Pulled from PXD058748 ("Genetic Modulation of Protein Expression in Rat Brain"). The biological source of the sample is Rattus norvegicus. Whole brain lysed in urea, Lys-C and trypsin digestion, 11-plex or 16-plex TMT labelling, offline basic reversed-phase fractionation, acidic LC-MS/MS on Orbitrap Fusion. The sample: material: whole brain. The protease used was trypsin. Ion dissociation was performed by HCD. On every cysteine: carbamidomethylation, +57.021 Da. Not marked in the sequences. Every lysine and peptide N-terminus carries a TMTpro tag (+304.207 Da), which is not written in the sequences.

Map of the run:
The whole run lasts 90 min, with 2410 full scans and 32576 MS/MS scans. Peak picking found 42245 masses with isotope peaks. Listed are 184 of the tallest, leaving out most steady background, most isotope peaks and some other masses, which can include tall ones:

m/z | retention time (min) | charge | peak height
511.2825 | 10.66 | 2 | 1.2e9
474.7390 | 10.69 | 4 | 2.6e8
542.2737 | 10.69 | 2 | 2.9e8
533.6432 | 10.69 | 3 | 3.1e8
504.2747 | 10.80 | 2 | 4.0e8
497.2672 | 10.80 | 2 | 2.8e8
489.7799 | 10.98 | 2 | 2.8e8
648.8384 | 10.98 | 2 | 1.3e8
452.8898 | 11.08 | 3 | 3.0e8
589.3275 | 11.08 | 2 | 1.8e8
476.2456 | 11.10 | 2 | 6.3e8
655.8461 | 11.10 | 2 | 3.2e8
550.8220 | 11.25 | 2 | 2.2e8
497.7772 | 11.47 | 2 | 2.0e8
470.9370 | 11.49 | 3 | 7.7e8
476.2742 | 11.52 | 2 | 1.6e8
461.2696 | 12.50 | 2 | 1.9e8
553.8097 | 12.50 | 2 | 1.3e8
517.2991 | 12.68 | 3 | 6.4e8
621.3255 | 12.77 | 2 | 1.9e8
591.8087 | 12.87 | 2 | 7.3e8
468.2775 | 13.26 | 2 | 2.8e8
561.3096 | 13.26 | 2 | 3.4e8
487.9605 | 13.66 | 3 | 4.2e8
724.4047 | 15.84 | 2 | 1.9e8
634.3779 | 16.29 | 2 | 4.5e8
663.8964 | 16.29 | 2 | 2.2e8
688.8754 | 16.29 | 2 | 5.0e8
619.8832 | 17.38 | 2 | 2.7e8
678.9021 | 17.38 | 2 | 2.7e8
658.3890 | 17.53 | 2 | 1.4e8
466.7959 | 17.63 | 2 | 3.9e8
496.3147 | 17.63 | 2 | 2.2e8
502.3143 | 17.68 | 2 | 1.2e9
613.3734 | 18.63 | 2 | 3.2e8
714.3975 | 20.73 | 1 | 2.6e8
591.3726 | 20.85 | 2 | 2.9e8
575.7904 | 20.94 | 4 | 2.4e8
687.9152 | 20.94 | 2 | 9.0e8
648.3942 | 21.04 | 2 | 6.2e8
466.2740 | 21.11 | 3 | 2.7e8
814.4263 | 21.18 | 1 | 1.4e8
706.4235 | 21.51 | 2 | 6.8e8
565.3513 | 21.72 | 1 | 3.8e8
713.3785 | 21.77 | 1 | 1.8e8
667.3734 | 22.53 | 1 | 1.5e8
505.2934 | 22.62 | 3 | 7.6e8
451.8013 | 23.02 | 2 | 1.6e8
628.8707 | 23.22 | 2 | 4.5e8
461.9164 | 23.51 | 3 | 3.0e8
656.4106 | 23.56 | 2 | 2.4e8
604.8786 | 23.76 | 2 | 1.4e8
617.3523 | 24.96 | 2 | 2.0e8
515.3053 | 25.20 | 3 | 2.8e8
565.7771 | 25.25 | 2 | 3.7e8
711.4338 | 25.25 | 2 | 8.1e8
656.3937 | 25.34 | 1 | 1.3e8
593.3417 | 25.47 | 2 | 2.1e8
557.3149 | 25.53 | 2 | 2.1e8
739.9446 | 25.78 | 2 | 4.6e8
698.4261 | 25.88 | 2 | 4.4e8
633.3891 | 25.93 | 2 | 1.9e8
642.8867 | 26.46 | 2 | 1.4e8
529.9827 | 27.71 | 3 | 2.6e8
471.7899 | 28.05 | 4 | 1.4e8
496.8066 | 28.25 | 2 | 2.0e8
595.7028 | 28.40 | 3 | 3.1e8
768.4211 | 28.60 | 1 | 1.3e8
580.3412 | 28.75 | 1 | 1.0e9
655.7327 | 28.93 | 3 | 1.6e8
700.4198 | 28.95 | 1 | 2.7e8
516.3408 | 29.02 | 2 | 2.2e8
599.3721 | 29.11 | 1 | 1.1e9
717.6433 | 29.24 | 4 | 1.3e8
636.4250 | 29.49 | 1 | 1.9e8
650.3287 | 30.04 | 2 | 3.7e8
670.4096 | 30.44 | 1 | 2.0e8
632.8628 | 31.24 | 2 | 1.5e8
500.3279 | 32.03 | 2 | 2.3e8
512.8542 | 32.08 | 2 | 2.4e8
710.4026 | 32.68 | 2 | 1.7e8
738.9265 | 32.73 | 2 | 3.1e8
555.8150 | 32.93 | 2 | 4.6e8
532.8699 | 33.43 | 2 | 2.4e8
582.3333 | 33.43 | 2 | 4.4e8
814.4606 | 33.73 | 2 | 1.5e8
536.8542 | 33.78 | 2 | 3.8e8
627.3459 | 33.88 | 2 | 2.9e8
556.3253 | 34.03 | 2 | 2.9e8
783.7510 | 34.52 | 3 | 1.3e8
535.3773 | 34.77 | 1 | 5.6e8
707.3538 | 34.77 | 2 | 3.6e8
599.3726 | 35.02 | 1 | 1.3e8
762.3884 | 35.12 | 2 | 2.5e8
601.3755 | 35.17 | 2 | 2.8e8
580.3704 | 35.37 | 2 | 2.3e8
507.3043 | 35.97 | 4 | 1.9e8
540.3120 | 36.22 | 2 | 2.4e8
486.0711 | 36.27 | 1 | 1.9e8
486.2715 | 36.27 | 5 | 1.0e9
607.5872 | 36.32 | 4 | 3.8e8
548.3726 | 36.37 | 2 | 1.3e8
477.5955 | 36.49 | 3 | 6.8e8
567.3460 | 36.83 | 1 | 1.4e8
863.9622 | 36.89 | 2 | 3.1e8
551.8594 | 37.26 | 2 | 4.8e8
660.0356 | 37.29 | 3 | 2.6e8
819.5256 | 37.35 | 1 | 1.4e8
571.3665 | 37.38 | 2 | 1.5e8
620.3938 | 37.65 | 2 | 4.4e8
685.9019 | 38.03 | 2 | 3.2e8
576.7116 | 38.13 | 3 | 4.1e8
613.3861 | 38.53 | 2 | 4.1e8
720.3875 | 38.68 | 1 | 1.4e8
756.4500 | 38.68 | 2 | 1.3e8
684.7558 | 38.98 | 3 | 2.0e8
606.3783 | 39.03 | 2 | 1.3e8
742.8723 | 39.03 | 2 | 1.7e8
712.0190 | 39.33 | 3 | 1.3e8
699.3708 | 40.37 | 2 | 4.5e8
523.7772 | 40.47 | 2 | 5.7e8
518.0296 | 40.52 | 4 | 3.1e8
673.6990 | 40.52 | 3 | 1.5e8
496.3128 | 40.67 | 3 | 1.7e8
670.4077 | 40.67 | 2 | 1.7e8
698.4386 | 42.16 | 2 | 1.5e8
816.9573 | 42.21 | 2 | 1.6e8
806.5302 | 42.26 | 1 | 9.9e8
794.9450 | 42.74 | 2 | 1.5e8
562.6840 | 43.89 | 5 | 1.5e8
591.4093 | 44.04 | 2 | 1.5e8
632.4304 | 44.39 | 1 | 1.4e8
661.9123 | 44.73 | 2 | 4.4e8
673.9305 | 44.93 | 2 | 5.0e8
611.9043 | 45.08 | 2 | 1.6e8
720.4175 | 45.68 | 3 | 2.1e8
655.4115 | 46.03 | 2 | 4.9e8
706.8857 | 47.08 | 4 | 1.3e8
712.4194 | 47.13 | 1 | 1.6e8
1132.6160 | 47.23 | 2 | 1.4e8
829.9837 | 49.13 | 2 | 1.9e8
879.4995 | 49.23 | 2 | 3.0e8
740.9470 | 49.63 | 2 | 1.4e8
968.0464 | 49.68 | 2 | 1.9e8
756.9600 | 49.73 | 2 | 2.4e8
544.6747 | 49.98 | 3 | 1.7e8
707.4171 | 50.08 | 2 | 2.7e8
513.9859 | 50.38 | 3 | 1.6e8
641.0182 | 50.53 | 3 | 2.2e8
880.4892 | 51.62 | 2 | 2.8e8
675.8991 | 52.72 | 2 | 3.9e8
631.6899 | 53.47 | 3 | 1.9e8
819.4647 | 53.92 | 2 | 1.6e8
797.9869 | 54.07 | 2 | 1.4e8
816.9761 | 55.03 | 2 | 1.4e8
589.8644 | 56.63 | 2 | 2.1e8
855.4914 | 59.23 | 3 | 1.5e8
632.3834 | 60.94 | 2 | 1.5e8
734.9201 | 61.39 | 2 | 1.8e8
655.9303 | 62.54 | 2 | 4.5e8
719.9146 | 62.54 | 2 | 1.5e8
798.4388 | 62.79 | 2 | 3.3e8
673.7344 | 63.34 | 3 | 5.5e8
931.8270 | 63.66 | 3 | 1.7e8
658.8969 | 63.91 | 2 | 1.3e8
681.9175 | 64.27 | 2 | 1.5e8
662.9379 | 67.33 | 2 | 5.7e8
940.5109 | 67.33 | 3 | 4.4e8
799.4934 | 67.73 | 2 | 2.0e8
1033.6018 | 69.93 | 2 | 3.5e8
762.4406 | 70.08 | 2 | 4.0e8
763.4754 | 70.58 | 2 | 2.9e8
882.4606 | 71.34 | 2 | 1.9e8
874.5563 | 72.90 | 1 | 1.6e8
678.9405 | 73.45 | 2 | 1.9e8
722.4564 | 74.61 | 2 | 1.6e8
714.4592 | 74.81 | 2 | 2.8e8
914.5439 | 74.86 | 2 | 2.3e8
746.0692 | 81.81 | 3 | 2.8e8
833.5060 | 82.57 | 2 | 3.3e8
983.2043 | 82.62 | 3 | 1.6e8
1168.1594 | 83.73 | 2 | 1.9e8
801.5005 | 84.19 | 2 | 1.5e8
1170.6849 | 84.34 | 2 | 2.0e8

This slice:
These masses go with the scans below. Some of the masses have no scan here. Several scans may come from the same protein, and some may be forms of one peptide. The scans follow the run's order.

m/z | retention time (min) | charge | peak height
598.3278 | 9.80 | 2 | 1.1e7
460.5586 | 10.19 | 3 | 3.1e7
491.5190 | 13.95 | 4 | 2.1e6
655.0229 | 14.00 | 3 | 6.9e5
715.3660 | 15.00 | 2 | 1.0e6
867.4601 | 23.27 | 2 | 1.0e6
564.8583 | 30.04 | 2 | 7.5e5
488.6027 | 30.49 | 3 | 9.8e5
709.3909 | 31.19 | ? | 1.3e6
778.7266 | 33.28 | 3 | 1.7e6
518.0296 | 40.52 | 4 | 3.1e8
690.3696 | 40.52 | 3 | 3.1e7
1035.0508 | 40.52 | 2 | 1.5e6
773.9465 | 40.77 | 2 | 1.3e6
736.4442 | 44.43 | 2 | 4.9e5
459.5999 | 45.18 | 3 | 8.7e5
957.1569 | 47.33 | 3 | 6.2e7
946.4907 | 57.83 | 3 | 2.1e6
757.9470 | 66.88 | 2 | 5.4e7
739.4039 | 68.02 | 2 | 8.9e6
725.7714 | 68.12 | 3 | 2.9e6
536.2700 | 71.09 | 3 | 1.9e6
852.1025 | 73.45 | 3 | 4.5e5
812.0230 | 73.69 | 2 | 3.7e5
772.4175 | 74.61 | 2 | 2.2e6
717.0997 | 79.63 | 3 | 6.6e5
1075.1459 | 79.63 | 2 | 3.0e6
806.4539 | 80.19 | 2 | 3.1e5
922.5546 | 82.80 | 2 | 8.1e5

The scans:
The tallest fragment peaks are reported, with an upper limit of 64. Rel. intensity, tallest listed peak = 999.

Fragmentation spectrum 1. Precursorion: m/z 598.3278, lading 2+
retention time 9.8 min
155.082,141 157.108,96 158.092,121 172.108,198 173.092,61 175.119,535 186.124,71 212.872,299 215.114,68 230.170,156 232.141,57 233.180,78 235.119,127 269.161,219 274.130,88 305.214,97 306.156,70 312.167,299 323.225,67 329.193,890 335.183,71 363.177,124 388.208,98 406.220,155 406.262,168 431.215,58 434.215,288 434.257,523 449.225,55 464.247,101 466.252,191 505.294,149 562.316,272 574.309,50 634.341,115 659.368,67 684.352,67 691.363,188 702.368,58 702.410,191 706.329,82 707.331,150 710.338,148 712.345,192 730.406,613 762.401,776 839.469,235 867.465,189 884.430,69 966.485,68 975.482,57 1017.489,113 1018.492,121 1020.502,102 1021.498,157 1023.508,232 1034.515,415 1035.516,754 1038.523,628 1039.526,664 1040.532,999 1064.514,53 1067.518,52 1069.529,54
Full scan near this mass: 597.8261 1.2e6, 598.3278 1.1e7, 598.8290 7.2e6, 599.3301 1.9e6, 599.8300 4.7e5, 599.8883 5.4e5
Fragment annotation: 175.12 y1, 232.14 y2, 329.19 y3, 466.25 y4, 634.34 y6, 691.36 y7, 762.40 y8, 434.26 b1, 505.29 b2, 562.32 b3, 659.37 b4, 730.41 b5, 867.47 b6, 157.11 y1-H2O, 158.09 y1-NH3, 215.11 y2-NH3, 312.17 y3-NH3, 449.23 y4-NH3, 406.26 a1, 702.41 a5, 839.47 a6, 306.16 int. PAH, 363.18 int. GPAH, 305.21 whole tag
Best match: EAGPAHPGR
Confidence: 99%
Could also be: n/a
Source protein: IQ motif and Sec7 domain ArfGEF 2 (Iqsec2, A0A8I6GKX8)

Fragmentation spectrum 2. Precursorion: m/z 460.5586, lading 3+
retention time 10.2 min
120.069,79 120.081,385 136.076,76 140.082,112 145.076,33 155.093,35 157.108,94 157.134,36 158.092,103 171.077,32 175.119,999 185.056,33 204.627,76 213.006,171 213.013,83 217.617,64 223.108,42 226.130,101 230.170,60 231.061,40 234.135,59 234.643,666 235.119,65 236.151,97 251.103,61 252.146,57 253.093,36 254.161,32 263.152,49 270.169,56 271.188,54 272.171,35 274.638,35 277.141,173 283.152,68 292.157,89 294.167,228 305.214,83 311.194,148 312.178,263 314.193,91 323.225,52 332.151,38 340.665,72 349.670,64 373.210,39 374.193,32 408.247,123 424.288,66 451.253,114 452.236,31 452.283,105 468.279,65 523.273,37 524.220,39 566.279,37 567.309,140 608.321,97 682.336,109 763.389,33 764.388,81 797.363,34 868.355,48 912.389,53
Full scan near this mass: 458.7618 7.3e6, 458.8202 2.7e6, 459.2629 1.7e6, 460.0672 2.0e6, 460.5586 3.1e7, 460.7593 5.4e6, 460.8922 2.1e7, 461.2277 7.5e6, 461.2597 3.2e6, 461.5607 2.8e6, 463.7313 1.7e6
Fragment annotation: 175.12 y1, 468.28 y3, 234.64 y3 2+, 292.16 y4 2+, 349.67 y5 2+, 452.28 b1, 567.31 b2, 682.34 b3, 797.36 b4, 912.39 b5, 157.11 y1-H2O, 158.09 y1-NH3, 314.19 y2-NH3, 451.25 y3-NH3, 226.13 y3-NH3 2+, 566.28 y4-NH3, 283.15 y4-H2O 2+, 340.67 y5-H2O 2+, 424.29 a1, 231.06 int. DD, 253.09 int. DH, 294.17 int. HR, 524.22 int. DDHR, 120.08 F immonium, 305.21 whole tag
Best match: FDDDDHRR
Confidence: 99%
Could also be: n/a
Source protein: Lupus La protein homolog (Ssb, P38656)

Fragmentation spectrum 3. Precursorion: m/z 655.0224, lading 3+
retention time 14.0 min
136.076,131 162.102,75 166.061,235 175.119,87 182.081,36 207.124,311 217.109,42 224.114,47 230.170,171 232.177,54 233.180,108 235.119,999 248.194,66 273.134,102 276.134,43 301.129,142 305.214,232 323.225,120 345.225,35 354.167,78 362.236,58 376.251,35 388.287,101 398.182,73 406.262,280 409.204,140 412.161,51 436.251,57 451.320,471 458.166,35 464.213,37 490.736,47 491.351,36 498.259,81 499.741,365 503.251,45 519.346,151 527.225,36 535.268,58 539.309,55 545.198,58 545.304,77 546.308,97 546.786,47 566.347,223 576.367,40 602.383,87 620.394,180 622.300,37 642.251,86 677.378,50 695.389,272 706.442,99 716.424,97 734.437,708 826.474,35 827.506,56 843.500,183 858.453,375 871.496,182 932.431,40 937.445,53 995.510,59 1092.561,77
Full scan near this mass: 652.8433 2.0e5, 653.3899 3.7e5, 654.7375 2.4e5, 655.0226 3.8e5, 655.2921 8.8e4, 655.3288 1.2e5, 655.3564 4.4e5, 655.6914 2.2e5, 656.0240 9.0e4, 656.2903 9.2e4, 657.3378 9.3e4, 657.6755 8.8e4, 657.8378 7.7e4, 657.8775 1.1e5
Fragment annotation: 451.32 y1, 566.35 y2, 695.39 y3, 858.45 y4, 995.51 y5, 498.26 y5 2+, 1092.56 y6, 546.79 y6 2+, 406.26 b1, 519.35 b2, 620.39 b3, 734.44 b4, 871.50 b5, 436.25 b5 2+, 677.38 y3-H2O, 602.38 b3-H2O, 716.42 b4-H2O, 491.35 a2, 706.44 a4, 843.50 a5, 207.12 int. HP-CO, 235.12 int. HP, 273.13 int. HY-CO, 301.13 int. HY, 398.18 int. PHY, 527.23 int. PHYE, 545.20 int. HYED, 642.25 int. PHYED, 136.08 Y immonium, 305.21 whole tag
Best match: TLTNHPHYEDK
Confidence: 99%
Could also be: n/a
Source protein: Dpy-19 like C-mannosyltransferase 3 (Dpy19l3, D4A9G5)

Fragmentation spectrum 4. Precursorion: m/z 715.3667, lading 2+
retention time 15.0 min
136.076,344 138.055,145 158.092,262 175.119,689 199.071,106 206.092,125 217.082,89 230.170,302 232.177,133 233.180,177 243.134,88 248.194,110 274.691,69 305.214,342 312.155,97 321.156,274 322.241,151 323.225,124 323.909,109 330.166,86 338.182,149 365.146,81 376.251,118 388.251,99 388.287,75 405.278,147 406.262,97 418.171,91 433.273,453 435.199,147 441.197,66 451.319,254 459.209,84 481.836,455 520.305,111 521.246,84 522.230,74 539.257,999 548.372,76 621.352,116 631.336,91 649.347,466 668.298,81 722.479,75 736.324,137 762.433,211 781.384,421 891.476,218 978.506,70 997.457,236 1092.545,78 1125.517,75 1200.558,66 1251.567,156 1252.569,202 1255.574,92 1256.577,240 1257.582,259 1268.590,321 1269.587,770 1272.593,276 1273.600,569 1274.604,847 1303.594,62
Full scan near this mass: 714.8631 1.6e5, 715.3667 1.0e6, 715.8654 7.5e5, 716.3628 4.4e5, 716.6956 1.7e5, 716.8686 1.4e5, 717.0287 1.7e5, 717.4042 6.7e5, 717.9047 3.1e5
Fragment annotation: 175.12 y1, 338.18 y2, 539.26 y4, 668.30 y5, 781.38 y6, 997.46 y8, 433.27 b1, 520.31 b2, 649.35 b3, 762.43 b4, 891.48 b5, 978.51 b6, 1092.55 b7, 158.09 y1-NH3, 321.16 y2-NH3, 435.20 y3-NH3, 521.25 y4-H2O, 522.23 y4-NH3, 631.34 b3-H2O, 405.28 a1, 621.35 a3, 199.07 int. SE-H2O, 217.08 int. SE, 243.13 int. EL, 312.16 int. SEL-H2O, 330.17 int. SEL, 365.15 int. SNY, 459.21 int. SELE, 136.08 Y immonium, 305.21 whole tag
Best match: QSELESNYR
Confidence: 99%
Could also be: n/a
Source protein: Protein OS-9 (Os9, Q5RKH6)

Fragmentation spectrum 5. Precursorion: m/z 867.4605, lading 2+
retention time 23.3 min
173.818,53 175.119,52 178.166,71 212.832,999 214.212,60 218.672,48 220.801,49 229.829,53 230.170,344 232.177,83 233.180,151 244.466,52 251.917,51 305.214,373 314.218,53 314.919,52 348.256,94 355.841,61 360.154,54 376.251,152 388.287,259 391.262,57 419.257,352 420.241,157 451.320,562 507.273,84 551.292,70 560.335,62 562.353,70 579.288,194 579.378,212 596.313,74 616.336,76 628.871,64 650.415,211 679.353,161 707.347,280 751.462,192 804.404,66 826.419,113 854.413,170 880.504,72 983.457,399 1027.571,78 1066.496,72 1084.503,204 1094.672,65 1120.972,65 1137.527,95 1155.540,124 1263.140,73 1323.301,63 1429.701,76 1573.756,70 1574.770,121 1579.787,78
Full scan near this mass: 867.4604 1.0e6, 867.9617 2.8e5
Fragment annotation: 451.32 y1, 579.38 y2, 650.42 y3, 751.46 y4, 880.50 y5, 1027.57 y6, 419.26 b1, 579.29 b2, 707.35 b3, 854.41 b4, 983.46 b5, 1084.50 b6, 1155.54 b7, 562.35 y2-NH3, 1066.50 b6-H2O, 1137.53 b7-H2O, 391.26 a1, 551.29 a2, 679.35 a3, 826.42 a4, 305.21 whole tag
Best match: NCQFETAQK
Confidence: 99%
Could also be: n/a
Source protein: Disintegrin and metalloproteinase domain-containing protein 17 (Adam17, Q9Z1K9)

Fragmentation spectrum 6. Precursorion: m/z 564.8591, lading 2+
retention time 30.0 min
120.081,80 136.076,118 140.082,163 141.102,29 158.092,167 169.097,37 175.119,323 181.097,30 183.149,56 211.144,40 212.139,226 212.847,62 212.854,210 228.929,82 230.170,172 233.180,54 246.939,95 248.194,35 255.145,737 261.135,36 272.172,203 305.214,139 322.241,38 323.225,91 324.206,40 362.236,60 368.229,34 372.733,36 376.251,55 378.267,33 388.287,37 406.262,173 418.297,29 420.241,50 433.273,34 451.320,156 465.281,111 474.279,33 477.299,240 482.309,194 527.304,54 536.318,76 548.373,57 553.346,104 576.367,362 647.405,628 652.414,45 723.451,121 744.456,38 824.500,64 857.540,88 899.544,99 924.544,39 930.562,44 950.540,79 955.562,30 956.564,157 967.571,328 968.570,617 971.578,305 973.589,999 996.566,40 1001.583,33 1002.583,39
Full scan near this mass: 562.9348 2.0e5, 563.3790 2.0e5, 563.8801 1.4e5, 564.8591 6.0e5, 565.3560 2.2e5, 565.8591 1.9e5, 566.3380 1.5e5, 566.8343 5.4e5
Fragment annotation: 175.12 y1, 272.17 y2, 482.31 y4, 553.35 y5, 652.41 y6, 723.45 y7, 406.26 b1, 477.30 b2, 576.37 b3, 647.41 b4, 744.46 b5, 857.54 b6, 158.09 y1-NH3, 255.15 y2-NH3, 368.23 y3-NH3, 465.28 y4-NH3, 536.32 y5-NH3, 378.27 a1, 548.37 a3, 141.10 int. AP-CO, 169.10 int. AP, 183.15 int. PL-CO, 211.14 int. PL, 305.21 whole tag
Best match: TAVAPLPR
Confidence: 99%
Could also be: n/a
Source protein: Kelch repeat and BTB domain containing 11 (Kbtbd11, D4A5J1)

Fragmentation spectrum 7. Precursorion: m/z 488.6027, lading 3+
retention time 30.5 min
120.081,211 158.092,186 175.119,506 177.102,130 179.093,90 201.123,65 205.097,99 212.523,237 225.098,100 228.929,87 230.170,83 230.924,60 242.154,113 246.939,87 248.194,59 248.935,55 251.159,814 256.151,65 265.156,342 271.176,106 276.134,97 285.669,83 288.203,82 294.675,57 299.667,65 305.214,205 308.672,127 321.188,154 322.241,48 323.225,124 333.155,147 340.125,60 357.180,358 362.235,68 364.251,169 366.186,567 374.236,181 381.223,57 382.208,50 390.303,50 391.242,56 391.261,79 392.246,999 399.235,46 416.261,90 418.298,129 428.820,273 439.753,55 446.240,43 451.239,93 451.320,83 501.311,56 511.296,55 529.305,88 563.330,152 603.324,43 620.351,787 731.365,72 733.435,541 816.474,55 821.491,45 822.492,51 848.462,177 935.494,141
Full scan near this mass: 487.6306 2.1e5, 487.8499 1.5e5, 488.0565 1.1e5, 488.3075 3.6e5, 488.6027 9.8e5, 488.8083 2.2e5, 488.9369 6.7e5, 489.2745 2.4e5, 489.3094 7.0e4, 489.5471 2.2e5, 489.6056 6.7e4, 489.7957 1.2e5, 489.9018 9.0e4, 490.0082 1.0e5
Fragment annotation: 175.12 y1, 288.20 y2, 416.26 y3, 563.33 y4, 620.35 y5, 733.44 y6, 848.46 y7, 935.49 y8, 392.25 b1, 529.31 b2, 265.16 b2 2+, 308.67 b3 2+, 731.37 b4, 366.19 b4 2+, 451.24 b6 2+, 158.09 y1-NH3, 271.18 y2-NH3, 399.24 y3-NH3, 603.32 y5-NH3, 511.30 b2-H2O, 256.15 b2-H2O 2+, 299.67 b3-H2O 2+, 357.18 b4-H2O 2+, 364.25 a1, 501.31 a2, 177.10 int. GF-CO, 205.10 int. GF, 225.10 int. HS, 276.13 int. FQ, 333.16 int. GFQ, 340.13 int. HSD, 446.24 int. IGFQ, 120.08 F immonium, 305.21 whole tag
Best match: SHSDIGFQLR
Confidence: 99%
Could also be: n/a
Source protein: CUB and Sushi multiple domains 2 (Csmd2, A0ABK0LJ80)

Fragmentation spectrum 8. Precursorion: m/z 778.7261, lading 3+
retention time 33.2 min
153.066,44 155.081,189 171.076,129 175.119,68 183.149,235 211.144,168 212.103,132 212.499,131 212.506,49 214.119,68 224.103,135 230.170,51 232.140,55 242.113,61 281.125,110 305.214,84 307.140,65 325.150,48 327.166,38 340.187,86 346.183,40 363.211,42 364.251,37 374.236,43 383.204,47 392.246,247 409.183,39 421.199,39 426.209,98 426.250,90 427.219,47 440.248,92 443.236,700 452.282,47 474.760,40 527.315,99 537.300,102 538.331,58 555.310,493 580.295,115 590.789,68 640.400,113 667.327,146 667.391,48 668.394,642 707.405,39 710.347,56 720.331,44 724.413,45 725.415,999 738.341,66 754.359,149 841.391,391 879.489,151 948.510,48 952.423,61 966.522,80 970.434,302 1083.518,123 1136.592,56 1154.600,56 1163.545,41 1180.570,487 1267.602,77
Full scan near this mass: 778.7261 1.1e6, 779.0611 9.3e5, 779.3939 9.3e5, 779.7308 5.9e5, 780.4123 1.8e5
Fragment annotation: 175.12 y1, 232.14 y2, 346.18 y3, 443.24 y4, 580.30 y5, 667.33 y6, 754.36 y7, 841.39 y8, 421.20 y8 2+, 970.43 y9, 1083.52 y10, 1180.57 y11, 590.79 y11 2+, 1267.60 y12, 392.25 b1, 555.31 b2, 668.39 b3, 725.42 b4, 879.49 b6, 966.52 b7, 1154.60 b9, 426.21 y4-NH3, 952.42 y9-H2O, 1163.55 y11-NH3, 537.30 b2-H2O, 707.41 b4-H2O, 948.51 b7-H2O, 1136.59 b9-H2O, 364.25 a1, 527.32 a2, 640.40 a3, 155.08 int. GP, 183.15 int. PL-CO, 211.14 int. PL, 212.10 int. PN, 224.10 int. PGS-H2O, 242.11 int. PGS, 340.19 int. PLE, 409.18 int. SSHP, 427.22 int. SPLE, 305.21 whole tag
Best match: SYLGPGSTSPLESSSHPNGR
Confidence: 99%
Could also be: n/a
Source protein: Sodium-dependent neutral amino acid transporter SLC6A17 (Slc6a17, P31662)

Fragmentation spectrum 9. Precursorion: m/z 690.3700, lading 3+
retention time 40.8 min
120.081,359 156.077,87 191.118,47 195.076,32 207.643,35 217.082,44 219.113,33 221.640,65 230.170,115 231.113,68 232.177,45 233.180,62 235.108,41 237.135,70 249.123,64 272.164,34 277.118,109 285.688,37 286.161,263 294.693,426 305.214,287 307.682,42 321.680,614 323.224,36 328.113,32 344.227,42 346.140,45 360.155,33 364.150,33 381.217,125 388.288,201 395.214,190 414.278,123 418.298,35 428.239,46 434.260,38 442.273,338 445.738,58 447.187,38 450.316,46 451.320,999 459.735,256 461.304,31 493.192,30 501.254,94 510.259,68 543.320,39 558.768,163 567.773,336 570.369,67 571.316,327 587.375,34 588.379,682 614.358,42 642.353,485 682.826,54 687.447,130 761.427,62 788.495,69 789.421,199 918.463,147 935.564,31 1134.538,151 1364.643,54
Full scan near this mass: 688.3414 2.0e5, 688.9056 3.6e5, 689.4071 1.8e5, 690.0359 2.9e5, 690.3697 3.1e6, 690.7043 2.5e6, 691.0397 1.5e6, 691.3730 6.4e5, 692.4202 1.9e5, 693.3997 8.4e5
Fragment annotation: 451.32 y1, 588.38 y2, 294.69 y2 2+, 687.45 y3, 344.23 y3 2+, 788.50 y4, 935.56 y5, 442.27 b1, 221.64 b1 2+, 571.32 b2, 286.16 b2 2+, 642.35 b3, 321.68 b3 2+, 789.42 b4, 395.21 b4 2+, 918.46 b5, 459.74 b5 2+, 510.26 b6 2+, 1134.54 b7, 567.77 b7 2+, 570.37 y2-H2O, 501.25 b6-H2O 2+, 558.77 b7-H2O 2+, 1364.64 b9-H2O, 682.83 b9-H2O 2+, 414.28 a1, 543.32 a2, 614.36 a3, 761.43 a4, 191.12 int. AF-CO, 217.08 int. TD, 219.11 int. AF, 231.11 int. FT-H2O, 237.14 int. VH, 249.12 int. FT, 277.12 int. FE, 346.14 int. TDF-H2O, 364.15 int. TDF, 493.19 int. FETD, 120.08 F immonium, 305.21 whole tag
Best match: HEAFETDFTVHK
Confidence: 99%
Could also be: n/a
Source protein: Spectrin alpha chain, non-erythrocytic 1 (Sptan1, P16086)

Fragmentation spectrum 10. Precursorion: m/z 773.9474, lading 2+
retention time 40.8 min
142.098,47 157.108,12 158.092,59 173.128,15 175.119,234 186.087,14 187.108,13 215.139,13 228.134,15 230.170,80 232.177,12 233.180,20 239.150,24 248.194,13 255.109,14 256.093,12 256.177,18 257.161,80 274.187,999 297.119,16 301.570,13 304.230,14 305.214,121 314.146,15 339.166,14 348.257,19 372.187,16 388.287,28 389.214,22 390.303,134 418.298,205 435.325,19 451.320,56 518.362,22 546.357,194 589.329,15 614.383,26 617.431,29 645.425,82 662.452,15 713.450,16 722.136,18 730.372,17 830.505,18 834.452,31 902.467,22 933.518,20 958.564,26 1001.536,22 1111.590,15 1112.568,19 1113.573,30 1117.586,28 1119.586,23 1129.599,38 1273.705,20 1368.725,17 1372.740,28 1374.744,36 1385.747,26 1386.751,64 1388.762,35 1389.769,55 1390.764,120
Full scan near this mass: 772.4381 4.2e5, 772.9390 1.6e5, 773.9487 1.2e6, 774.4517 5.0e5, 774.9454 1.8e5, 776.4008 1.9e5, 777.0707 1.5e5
Fragment annotation: 175.12 y1, 274.19 y2, 389.21 y3, 589.33 y5, 902.47 y8, 1001.54 y9, 1129.60 y10, 418.30 b1, 546.36 b2, 645.43 b3, 830.51 b5, 958.56 b6, 1273.71 b9, 157.11 y1-H2O, 158.09 y1-NH3, 256.18 y2-H2O, 257.16 y2-NH3, 372.19 y3-NH3, 1111.59 y10-H2O, 1112.57 y10-NH3, 390.30 a1, 518.36 a2, 617.43 a3, 186.09 int. QG, 228.13 int. QV, 314.15 int. QGQ, 305.21 whole tag
Best match: LQVQGQSIDVR
Confidence: 99%
Could also be: n/a
Source protein: Solute carrier family 25 member 14 (Slc25a14, A0A8I6A296)

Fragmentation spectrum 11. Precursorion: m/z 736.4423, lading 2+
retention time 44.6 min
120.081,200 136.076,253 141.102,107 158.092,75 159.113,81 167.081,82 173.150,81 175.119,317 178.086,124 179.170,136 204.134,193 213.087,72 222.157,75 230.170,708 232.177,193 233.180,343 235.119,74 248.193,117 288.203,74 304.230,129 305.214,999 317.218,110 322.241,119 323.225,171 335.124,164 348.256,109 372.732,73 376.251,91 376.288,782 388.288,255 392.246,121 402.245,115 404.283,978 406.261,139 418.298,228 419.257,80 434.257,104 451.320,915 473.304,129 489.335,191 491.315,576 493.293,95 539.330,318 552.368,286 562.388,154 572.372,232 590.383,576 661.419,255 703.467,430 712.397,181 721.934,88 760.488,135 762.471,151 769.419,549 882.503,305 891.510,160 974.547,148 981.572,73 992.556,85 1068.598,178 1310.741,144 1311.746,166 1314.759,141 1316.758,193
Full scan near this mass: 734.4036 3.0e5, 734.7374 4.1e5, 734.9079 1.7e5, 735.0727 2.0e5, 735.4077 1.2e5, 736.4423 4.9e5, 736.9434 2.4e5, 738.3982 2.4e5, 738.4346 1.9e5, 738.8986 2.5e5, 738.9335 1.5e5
Fragment annotation: 451.32 y1, 552.37 y2, 712.40 y3, 769.42 y4, 882.50 y5, 981.57 y6, 1068.60 y7, 404.28 b1, 491.32 b2, 590.38 b3, 703.47 b4, 760.49 b5, 473.30 b2-H2O, 572.37 b3-H2O, 376.29 a1, 562.39 a3, 305.21 whole tag
Best match: VSVLGCTK
Confidence: 99%
Could also be: n/a
Source protein: CUB and Sushi multiple domains 2 (Csmd2, A0ABK0LJ80)

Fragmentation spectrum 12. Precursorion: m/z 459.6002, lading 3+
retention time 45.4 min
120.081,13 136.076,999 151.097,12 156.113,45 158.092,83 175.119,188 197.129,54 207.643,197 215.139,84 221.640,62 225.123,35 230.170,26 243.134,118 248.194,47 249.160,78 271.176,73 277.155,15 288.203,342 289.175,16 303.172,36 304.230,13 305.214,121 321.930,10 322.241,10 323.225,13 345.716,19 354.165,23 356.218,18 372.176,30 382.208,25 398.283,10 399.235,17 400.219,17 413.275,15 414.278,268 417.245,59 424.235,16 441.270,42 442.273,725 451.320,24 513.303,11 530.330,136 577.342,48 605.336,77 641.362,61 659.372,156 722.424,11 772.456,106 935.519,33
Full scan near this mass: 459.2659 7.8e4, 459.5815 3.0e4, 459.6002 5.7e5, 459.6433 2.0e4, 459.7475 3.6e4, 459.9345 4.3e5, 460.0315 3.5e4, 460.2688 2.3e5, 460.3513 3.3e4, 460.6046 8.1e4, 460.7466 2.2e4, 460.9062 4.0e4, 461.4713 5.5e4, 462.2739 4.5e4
Fragment annotation: 175.12 y1, 288.20 y2, 417.25 y3, 530.33 y4, 659.37 y5, 772.46 y6, 935.52 y7, 442.27 b1, 221.64 b1 2+, 605.34 b2, 303.17 b2 2+, 424.24 b4 2+, 158.09 y1-NH3, 271.18 y2-NH3, 399.24 y3-H2O, 400.22 y3-NH3, 513.30 y4-NH3, 641.36 y5-H2O, 414.28 a1, 577.34 a2, 215.14 int. LE-CO, 225.12 int. LE-H2O, 243.13 int. LE, 249.16 int. YL-CO, 277.16 int. YL, 354.17 int. EIE-H2O, 356.22 int. LEI, 372.18 int. EIE, 136.08 Y immonium, 305.21 whole tag
Best match: HYLEIELR
Confidence: 99%
Could also be: n/a
Source protein: Brain-enriched guanylate kinase-associated protein (Begain, O88881)

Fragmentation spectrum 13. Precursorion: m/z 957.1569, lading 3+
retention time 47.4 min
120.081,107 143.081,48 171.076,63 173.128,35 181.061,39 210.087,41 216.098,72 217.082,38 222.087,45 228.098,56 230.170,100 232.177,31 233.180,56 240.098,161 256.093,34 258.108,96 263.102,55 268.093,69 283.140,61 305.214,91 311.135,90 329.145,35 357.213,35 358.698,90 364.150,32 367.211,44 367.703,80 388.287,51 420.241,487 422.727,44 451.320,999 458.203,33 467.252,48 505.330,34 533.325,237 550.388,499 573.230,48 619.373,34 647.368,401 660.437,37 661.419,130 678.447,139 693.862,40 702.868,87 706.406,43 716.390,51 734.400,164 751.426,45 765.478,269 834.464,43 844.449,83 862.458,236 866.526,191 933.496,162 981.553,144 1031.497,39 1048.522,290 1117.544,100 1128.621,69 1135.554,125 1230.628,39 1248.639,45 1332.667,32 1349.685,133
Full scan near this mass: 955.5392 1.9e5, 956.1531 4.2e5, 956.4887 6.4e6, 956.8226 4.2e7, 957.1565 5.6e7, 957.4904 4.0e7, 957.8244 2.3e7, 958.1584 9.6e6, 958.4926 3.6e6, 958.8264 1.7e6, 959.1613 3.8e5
Fragment annotation: 451.32 y1, 550.39 y2, 678.45 y3, 765.48 y4, 866.53 y5, 981.55 y6, 1128.62 y7, 420.24 b1, 533.33 b2, 647.37 b3, 734.40 b4, 862.46 b5, 933.50 b6, 1048.52 b7, 1135.55 b8, 1248.64 b9, 660.44 y3-H2O, 661.42 y3-NH3, 716.39 b4-H2O, 844.45 b5-H2O, 1031.50 b7-NH3, 1117.54 b8-H2O, 1230.63 b9-H2O, 505.33 a2, 619.37 a3, 706.41 a4, 834.46 a5, 216.10 int. SQ, 217.08 int. DT, 263.10 int. FD, 364.15 int. FDT, 120.08 F immonium, 305.21 whole tag
Best match: DLNSQADSLM[Oxidation]TSSAFDTSQVK
Confidence: 90%
Could also be: n/a
Source protein: Spectrin alpha chain, non-erythrocytic 1 (Sptan1, P16086)

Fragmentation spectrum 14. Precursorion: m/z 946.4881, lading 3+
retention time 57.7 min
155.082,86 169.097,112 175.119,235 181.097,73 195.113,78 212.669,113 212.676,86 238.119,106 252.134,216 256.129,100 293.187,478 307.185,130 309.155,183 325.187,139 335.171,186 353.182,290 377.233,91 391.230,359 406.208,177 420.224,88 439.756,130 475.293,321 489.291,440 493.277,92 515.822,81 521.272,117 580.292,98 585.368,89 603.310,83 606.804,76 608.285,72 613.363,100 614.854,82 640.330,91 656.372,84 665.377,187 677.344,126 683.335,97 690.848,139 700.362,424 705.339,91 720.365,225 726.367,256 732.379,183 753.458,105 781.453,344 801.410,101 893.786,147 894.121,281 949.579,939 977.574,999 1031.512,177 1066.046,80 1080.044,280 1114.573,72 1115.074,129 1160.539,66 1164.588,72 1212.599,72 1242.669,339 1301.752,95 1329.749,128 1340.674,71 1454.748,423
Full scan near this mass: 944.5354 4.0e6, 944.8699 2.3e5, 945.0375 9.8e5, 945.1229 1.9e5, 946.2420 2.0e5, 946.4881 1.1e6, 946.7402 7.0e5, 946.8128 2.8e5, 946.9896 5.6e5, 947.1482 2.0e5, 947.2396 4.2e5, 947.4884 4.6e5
Fragment annotation: 175.12 y1, 732.38 y6, 1160.54 y10, 1212.60 b8, 606.80 b8 2+, 690.85 b10 2+, 726.37 b11 2+, 656.37 b3-NH3
Best match: DRPSSAMYPAAILENGQPANFQR
Confidence: 90%
Could also be: n/a
Source protein: Dedicator of cyto-kinesis 3 (Dock3, F1M4N6)

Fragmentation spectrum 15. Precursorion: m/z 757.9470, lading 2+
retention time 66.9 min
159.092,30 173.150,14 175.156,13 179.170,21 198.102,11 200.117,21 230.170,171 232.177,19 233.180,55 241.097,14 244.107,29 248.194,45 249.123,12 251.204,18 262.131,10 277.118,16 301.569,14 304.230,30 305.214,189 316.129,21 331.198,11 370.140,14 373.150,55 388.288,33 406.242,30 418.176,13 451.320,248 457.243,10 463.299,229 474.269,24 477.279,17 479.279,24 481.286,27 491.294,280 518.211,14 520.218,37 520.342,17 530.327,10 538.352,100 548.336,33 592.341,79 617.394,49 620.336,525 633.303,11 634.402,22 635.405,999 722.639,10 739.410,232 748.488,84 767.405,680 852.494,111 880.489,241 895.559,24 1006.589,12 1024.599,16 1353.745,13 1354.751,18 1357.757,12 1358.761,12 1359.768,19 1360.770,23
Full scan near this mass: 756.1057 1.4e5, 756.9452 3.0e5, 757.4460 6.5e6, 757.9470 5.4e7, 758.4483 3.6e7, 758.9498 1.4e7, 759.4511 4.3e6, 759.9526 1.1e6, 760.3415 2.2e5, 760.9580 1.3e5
Fragment annotation: 451.32 y1, 538.35 y2, 635.41 y3, 748.49 y4, 895.56 y5, 1024.60 y6, 491.29 b1, 620.34 b2, 767.41 b3, 880.49 b4, 520.34 y2-H2O, 617.39 y3-H2O, 1006.59 y6-H2O, 463.30 a1, 592.34 a2, 739.41 a3, 852.49 a4, 249.12 int. EF-CO, 277.12 int. EF, 159.09 W immonium, 305.21 whole tag
Best match: WEFIPSK
Confidence: 99%
Could also be: n/a
Source protein: V-type proton ATPase catalytic subunit A (Atp6v1a, A0A1W2Q641)

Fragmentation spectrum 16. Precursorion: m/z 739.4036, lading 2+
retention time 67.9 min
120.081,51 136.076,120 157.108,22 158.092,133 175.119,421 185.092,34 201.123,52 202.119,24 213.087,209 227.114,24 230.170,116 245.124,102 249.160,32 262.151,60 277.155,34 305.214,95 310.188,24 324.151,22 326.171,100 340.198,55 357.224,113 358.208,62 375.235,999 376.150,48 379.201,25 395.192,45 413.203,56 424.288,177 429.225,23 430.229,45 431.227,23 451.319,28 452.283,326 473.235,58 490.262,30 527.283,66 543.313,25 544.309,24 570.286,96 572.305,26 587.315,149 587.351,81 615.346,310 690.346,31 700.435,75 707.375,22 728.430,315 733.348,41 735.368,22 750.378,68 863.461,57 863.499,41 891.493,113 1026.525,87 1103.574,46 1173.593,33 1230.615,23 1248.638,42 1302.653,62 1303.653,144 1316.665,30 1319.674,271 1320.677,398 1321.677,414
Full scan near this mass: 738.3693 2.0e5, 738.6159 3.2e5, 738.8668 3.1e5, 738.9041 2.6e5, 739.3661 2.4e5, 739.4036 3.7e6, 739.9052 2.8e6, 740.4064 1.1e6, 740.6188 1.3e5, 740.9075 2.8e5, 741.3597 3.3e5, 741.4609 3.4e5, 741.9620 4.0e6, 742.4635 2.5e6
Fragment annotation: 175.12 y1, 262.15 y2, 375.24 y3, 490.26 y4, 587.32 y5, 750.38 y6, 863.46 y7, 1026.53 y8, 452.28 b1, 615.35 b2, 728.43 b3, 891.49 b4, 1103.57 b6, 157.11 y1-H2O, 158.09 y1-NH3, 245.12 y2-NH3, 357.22 y3-H2O, 358.21 y3-NH3, 473.24 y4-NH3, 570.29 y5-NH3, 733.35 y6-NH3, 424.29 a1, 587.35 a2, 700.44 a3, 863.50 a4, 185.09 int. PD-CO, 201.12 int. LS, 213.09 int. PD, 249.16 int. YL-CO, 277.16 int. YL, 326.17 int. PDL, 376.15 int. YPD, 413.20 int. PDLS, 120.08 F immonium, 136.08 Y immonium, 305.21 whole tag
Best match: FYLYPDLSR
Confidence: 99%
Could also be: n/a
Source protein: Sodium- and chloride-dependent GABA transporter 3 (Slc6a11, P31647)

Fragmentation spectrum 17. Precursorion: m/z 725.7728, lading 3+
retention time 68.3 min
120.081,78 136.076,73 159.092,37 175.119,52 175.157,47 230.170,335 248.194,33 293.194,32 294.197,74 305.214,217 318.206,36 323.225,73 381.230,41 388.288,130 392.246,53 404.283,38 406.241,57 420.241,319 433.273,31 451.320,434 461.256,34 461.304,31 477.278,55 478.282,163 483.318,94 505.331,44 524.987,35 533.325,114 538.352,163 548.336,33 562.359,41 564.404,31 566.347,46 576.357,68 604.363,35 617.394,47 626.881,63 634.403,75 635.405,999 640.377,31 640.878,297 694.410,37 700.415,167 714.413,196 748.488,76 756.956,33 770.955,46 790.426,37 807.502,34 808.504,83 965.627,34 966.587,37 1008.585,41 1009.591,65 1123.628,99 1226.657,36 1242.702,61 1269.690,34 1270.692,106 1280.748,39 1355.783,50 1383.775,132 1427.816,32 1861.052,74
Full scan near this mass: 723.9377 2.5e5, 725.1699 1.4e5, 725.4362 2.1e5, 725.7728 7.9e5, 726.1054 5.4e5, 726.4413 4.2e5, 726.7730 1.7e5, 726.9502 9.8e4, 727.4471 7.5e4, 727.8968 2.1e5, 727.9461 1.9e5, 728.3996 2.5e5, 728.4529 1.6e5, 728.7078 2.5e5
Relative to scan 15, this peptide measures about 660.42 Da heavier. The peaks in common include that scan's y1, y2, y3 and y4. Moved by the same mass: that scan's b2 to 1280.75 (b5 here), b3 to 1427.82 (b6 here).
Fragment annotation: 451.32 y1, 538.35 y2, 635.41 y3, 318.21 y3 2+, 748.49 y4, 420.24 b1, 533.33 b2, 965.63 b3, 483.32 b3 2+, 576.36 b4 2+, 1280.75 b5, 640.88 b5 2+, 1427.82 b6, 714.41 b6 2+, 770.96 b7 2+, 617.39 y3-H2O, 392.25 a1, 505.33 a2, 120.08 F immonium, 159.09 W immonium, 305.21 whole tag
Best match: DIKWEFIPSK
Confidence: 99%
Could also be: n/a
Source protein: V-type proton ATPase catalytic subunit A (Atp6v1a, A0A1W2Q641)

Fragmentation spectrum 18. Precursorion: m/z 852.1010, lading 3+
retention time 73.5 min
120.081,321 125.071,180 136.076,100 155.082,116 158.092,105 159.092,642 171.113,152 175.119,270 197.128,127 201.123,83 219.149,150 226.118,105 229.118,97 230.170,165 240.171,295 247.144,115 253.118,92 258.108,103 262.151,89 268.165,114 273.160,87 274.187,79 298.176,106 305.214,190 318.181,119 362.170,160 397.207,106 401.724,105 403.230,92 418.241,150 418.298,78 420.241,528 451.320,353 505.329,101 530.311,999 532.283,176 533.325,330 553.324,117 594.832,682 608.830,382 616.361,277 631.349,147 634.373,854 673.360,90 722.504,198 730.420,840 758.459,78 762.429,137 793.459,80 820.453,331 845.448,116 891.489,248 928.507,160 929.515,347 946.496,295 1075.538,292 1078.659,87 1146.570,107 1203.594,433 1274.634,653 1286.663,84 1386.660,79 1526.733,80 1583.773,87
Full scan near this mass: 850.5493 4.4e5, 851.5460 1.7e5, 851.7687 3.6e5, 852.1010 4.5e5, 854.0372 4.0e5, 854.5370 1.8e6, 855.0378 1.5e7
Fragment annotation: 175.12 y1, 418.24 y4, 532.28 y5, 631.35 y6, 730.42 y7, 845.45 y8, 946.50 y9, 1075.54 y10, 1146.57 y11, 1203.59 y12, 1274.63 y13, 420.24 b1, 533.33 b2, 634.37 b3, 820.45 b4, 891.49 b5, 158.09 y1-NH3, 1386.66 y14-NH3, 616.36 b3-H2O, 505.33 a2, 258.11 int. EAG, 159.09 W immonium, 305.21 whole tag
Best match: DITWAM[Oxidation]LEAGAETDVVNSVGR
Confidence: 99%
Could also be: n/a
Source protein: Ankyrin repeat and MYND domain containing 2 (Ankmy2, A0ABK0LW01)

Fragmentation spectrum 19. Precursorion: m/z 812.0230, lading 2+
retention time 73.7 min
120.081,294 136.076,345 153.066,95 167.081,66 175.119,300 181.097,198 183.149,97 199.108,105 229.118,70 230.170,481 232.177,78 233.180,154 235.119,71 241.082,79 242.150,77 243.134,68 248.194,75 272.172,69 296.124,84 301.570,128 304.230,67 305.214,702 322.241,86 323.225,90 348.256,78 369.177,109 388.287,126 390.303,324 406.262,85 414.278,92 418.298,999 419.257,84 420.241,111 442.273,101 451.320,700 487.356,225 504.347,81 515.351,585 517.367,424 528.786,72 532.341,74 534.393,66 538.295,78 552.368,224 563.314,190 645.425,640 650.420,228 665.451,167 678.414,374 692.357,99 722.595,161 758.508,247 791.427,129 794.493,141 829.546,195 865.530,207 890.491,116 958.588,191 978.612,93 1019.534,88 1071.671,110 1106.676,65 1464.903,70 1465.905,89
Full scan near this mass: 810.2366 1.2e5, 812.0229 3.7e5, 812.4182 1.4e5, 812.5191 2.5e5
Fragment annotation: 451.32 y1, 552.37 y2, 665.45 y3, 794.49 y4, 865.53 y5, 978.61 y6, 1106.68 y7, 418.30 b1, 517.37 b2, 645.43 b3, 758.51 b4, 829.55 b5, 958.59 b6, 1071.67 b7, 390.30 a1, 305.21 whole tag
Best match: LVQIAELTK
Confidence: 99%
Could also be: n/a
Source protein: Glia maturation factor gamma (Gmfg, Q80T18)

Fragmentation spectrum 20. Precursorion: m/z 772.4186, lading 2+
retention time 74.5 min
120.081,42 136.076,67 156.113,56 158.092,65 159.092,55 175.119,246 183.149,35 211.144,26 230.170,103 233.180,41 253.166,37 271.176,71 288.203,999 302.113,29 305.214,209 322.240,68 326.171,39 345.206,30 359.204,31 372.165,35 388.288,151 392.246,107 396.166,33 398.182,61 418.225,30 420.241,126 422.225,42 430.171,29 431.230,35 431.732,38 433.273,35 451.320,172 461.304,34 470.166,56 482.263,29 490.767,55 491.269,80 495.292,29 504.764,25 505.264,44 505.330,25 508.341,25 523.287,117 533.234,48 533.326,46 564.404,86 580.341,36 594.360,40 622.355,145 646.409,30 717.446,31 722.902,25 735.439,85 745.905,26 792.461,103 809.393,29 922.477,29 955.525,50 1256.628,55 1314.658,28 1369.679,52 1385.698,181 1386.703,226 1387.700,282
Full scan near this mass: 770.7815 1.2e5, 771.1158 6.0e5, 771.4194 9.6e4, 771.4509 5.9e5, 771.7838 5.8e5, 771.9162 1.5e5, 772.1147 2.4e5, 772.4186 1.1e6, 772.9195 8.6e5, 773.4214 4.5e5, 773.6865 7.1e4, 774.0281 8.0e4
Fragment annotation: 175.12 y1, 288.20 y2, 809.39 y6, 922.48 y7, 392.25 b1, 523.29 b2, 622.36 b3, 735.44 b4, 792.46 b5, 955.53 b6, 1256.63 b8, 158.09 y1-NH3, 271.18 y2-NH3, 495.29 a2, 594.36 a3, 302.11 int. WD, 136.08 Y immonium, 159.09 W immonium, 305.21 whole tag
Best match: SMVLGYWDIR
Confidence: 99%
Could also be: n/a
Source protein: Glutathione S-transferase Mu 5 (Gstm5, Q9Z1B2)

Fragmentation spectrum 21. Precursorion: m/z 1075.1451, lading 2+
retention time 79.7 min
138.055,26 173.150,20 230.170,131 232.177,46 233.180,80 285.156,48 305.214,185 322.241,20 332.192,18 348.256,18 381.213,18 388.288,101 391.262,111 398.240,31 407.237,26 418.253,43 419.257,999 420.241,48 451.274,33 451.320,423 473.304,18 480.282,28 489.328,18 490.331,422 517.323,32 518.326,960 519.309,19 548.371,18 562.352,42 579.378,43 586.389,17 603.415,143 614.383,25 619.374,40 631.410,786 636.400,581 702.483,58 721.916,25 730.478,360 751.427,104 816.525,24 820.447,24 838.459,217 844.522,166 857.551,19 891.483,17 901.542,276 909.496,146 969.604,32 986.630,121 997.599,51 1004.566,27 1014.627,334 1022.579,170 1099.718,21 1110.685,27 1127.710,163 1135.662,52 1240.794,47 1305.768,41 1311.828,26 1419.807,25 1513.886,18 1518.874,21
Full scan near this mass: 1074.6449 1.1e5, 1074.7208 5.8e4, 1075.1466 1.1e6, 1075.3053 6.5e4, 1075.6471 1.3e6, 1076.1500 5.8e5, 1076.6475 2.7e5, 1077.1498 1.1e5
Fragment annotation: 451.32 y1, 579.38 y2, 636.40 y3, 751.43 y4, 838.46 y5, 909.50 y6, 1022.58 y7, 1135.66 y8, 1305.77 y10, 1419.81 y11, 1518.87 y12, 419.26 b1, 518.33 b2, 631.41 b3, 730.48 b4, 844.52 b5, 901.54 b6, 1014.63 b7, 1127.71 b8, 1240.79 b9, 1311.83 b10, 1513.89 b12, 562.35 y2-NH3, 619.37 y3-NH3, 820.45 y5-H2O, 891.48 y6-H2O, 1004.57 y7-H2O, 614.38 b3-NH3, 997.60 b7-NH3, 1110.69 b8-NH3, 391.26 a1, 490.33 a2, 603.42 a3, 702.48 a4, 816.53 a5, 986.63 a7, 1099.72 a8, 285.16 int. NGL, 398.24 int. NGLI, 305.21 whole tag
Best match: NVIVNGLILASDGQK
Confidence: 99%
Could also be: n/a
Source protein: Isoleucine--tRNA ligase, cytoplasmic (Iars1, F1LS86)

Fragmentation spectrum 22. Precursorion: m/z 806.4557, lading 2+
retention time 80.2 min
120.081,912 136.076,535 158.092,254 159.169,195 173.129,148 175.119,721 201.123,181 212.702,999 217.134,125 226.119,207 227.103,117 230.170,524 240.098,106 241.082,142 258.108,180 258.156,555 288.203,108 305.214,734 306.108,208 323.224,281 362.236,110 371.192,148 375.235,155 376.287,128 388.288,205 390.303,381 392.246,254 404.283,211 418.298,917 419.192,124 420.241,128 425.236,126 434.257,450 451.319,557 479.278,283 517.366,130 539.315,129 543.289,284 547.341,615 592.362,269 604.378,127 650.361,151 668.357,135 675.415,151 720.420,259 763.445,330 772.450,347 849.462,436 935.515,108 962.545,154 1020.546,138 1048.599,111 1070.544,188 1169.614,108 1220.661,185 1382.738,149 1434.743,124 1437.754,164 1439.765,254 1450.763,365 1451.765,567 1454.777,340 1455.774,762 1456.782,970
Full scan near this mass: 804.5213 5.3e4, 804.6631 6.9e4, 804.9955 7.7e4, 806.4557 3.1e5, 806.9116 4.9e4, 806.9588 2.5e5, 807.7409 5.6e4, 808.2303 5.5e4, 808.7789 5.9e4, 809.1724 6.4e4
Fragment annotation: 175.12 y1, 288.20 y2, 375.24 y3, 650.36 y5, 763.45 y6, 1020.55 y8, 1220.66 y10, 392.25 b1, 479.28 b2, 592.36 b3, 720.42 b4, 849.46 b5, 962.55 b6, 158.09 y1-NH3, 371.19 int. IQE, 120.08 F immonium, 305.21 whole tag
Best match: SSIQELFQSIR
Confidence: 99%
Could also be: n/a
Source protein: Dedicator of cyto-kinesis 3 (Dock3, F1M4N6)

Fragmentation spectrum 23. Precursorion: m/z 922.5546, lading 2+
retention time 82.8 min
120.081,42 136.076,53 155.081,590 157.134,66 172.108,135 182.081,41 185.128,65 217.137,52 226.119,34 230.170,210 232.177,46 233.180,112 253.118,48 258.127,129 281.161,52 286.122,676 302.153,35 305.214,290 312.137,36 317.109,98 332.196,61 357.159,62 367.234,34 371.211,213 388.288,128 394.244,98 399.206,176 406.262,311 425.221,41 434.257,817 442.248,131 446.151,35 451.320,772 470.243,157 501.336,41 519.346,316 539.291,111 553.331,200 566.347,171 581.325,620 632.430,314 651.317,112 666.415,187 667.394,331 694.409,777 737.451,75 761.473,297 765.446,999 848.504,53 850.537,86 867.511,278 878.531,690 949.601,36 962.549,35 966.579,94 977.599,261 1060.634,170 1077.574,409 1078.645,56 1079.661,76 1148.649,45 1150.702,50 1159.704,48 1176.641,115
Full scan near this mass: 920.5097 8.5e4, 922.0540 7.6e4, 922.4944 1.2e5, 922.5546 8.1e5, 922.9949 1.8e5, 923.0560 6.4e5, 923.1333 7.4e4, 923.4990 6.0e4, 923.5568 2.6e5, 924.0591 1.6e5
Fragment annotation: 451.32 y1, 566.35 y2, 667.39 y3, 867.51 y5, 966.58 y6, 1079.66 y7, 1150.70 y8, 434.26 b1, 581.33 b2, 694.41 b3, 765.45 b4, 878.53 b5, 977.60 b6, 1078.65 b7, 1060.63 b7-H2O, 1159.70 b8-H2O, 406.26 a1, 553.33 a2, 666.42 a3, 737.45 a4, 850.54 a5, 949.60 a6, 157.13 int. LA-CO, 185.13 int. LA, 332.20 int. FLA, 120.08 F immonium, 305.21 whole tag
Best match: EFLALVTVTDK
Confidence: 99%
Could also be: n/a
Source protein: PNMA family member 8B (Pnma8b, D3ZQN3)

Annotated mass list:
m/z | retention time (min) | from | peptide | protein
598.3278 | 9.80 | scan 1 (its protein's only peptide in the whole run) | EAGPAHPGR | Iqsec2 (rests on one peptide)
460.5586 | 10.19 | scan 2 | FDDDDHRR | Ssb
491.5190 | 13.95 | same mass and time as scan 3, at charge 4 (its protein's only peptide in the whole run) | TLTNHPHYEDK | Dpy19l3 (rests on one peptide)
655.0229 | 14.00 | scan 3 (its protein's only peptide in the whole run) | TLTNHPHYEDK | Dpy19l3 (rests on one peptide)
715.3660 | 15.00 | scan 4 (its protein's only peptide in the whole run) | QSELESNYR | Os9 (rests on one peptide)
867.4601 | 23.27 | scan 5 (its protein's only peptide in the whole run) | NCQFETAQK | Adam17 (rests on one peptide)
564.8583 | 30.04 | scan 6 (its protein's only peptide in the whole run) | TAVAPLPR | Kbtbd11 (rests on one peptide)
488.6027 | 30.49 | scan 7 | SHSDIGFQLR | Csmd2
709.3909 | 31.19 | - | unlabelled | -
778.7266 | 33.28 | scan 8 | SYLGPGSTSPLESSSHPNGR | Slc6a17
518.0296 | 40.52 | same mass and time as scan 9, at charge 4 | HEAFETDFTVHK | Sptan1
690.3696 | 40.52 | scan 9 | HEAFETDFTVHK | Sptan1
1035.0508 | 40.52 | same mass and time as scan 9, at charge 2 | HEAFETDFTVHK | Sptan1
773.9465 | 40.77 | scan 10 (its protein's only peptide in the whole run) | LQVQGQSIDVR | Slc25a14 (rests on one peptide)
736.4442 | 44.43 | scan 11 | VSVLGCTK | Csmd2
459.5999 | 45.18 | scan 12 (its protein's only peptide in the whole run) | HYLEIELR | Begain (rests on one peptide)
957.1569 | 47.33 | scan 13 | DLNSQADSLM[Oxidation]TSSAFDTSQVK | Sptan1
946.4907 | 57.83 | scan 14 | DRPSSAMYPAAILENGQPANFQR | Dock3
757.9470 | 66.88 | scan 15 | WEFIPSK | Atp6v1a
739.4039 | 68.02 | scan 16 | FYLYPDLSR | Slc6a11
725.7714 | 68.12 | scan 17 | DIKWEFIPSK | Atp6v1a
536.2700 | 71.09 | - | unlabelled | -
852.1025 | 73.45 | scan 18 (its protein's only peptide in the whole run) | DITWAM[Oxidation]LEAGAETDVVNSVGR | Ankmy2 (rests on one peptide)
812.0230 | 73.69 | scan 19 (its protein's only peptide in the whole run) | LVQIAELTK | Gmfg (rests on one peptide)
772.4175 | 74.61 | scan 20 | SMVLGYWDIR | Gstm5
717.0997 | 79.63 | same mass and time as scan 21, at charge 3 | NVIVNGLILASDGQK | Iars1
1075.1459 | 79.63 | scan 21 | NVIVNGLILASDGQK | Iars1
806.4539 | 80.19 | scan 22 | SSIQELFQSIR | Dock3
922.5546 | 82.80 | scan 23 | EFLALVTVTDK | Pnma8b

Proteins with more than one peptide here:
- Scans 7 and 11: 2 peptides of CUB and Sushi multiple domains 2 (Csmd2, A0ABK0LJ80). These scans cover residues 920-929 and 3141-3148 of its 3640 residues.
- Scans 9 and 13: 2 peptides of Spectrin alpha chain, non-erythrocytic 1 (Sptan1, P16086). These scans cover residues 1716-1736 and 1912-1923 of its 2472 residues.
- Scans 14 and 22: 2 peptides of Dedicator of cyto-kinesis 3 (Dock3, F1M4N6). These scans cover residues 758-768 and 1788-1810 of its 2071 residues.
- Scans 15 and 17: 2 peptides of V-type proton ATPase catalytic subunit A (Atp6v1a, A0A1W2Q641). These scans cover residues 176-185 of its 663 residues.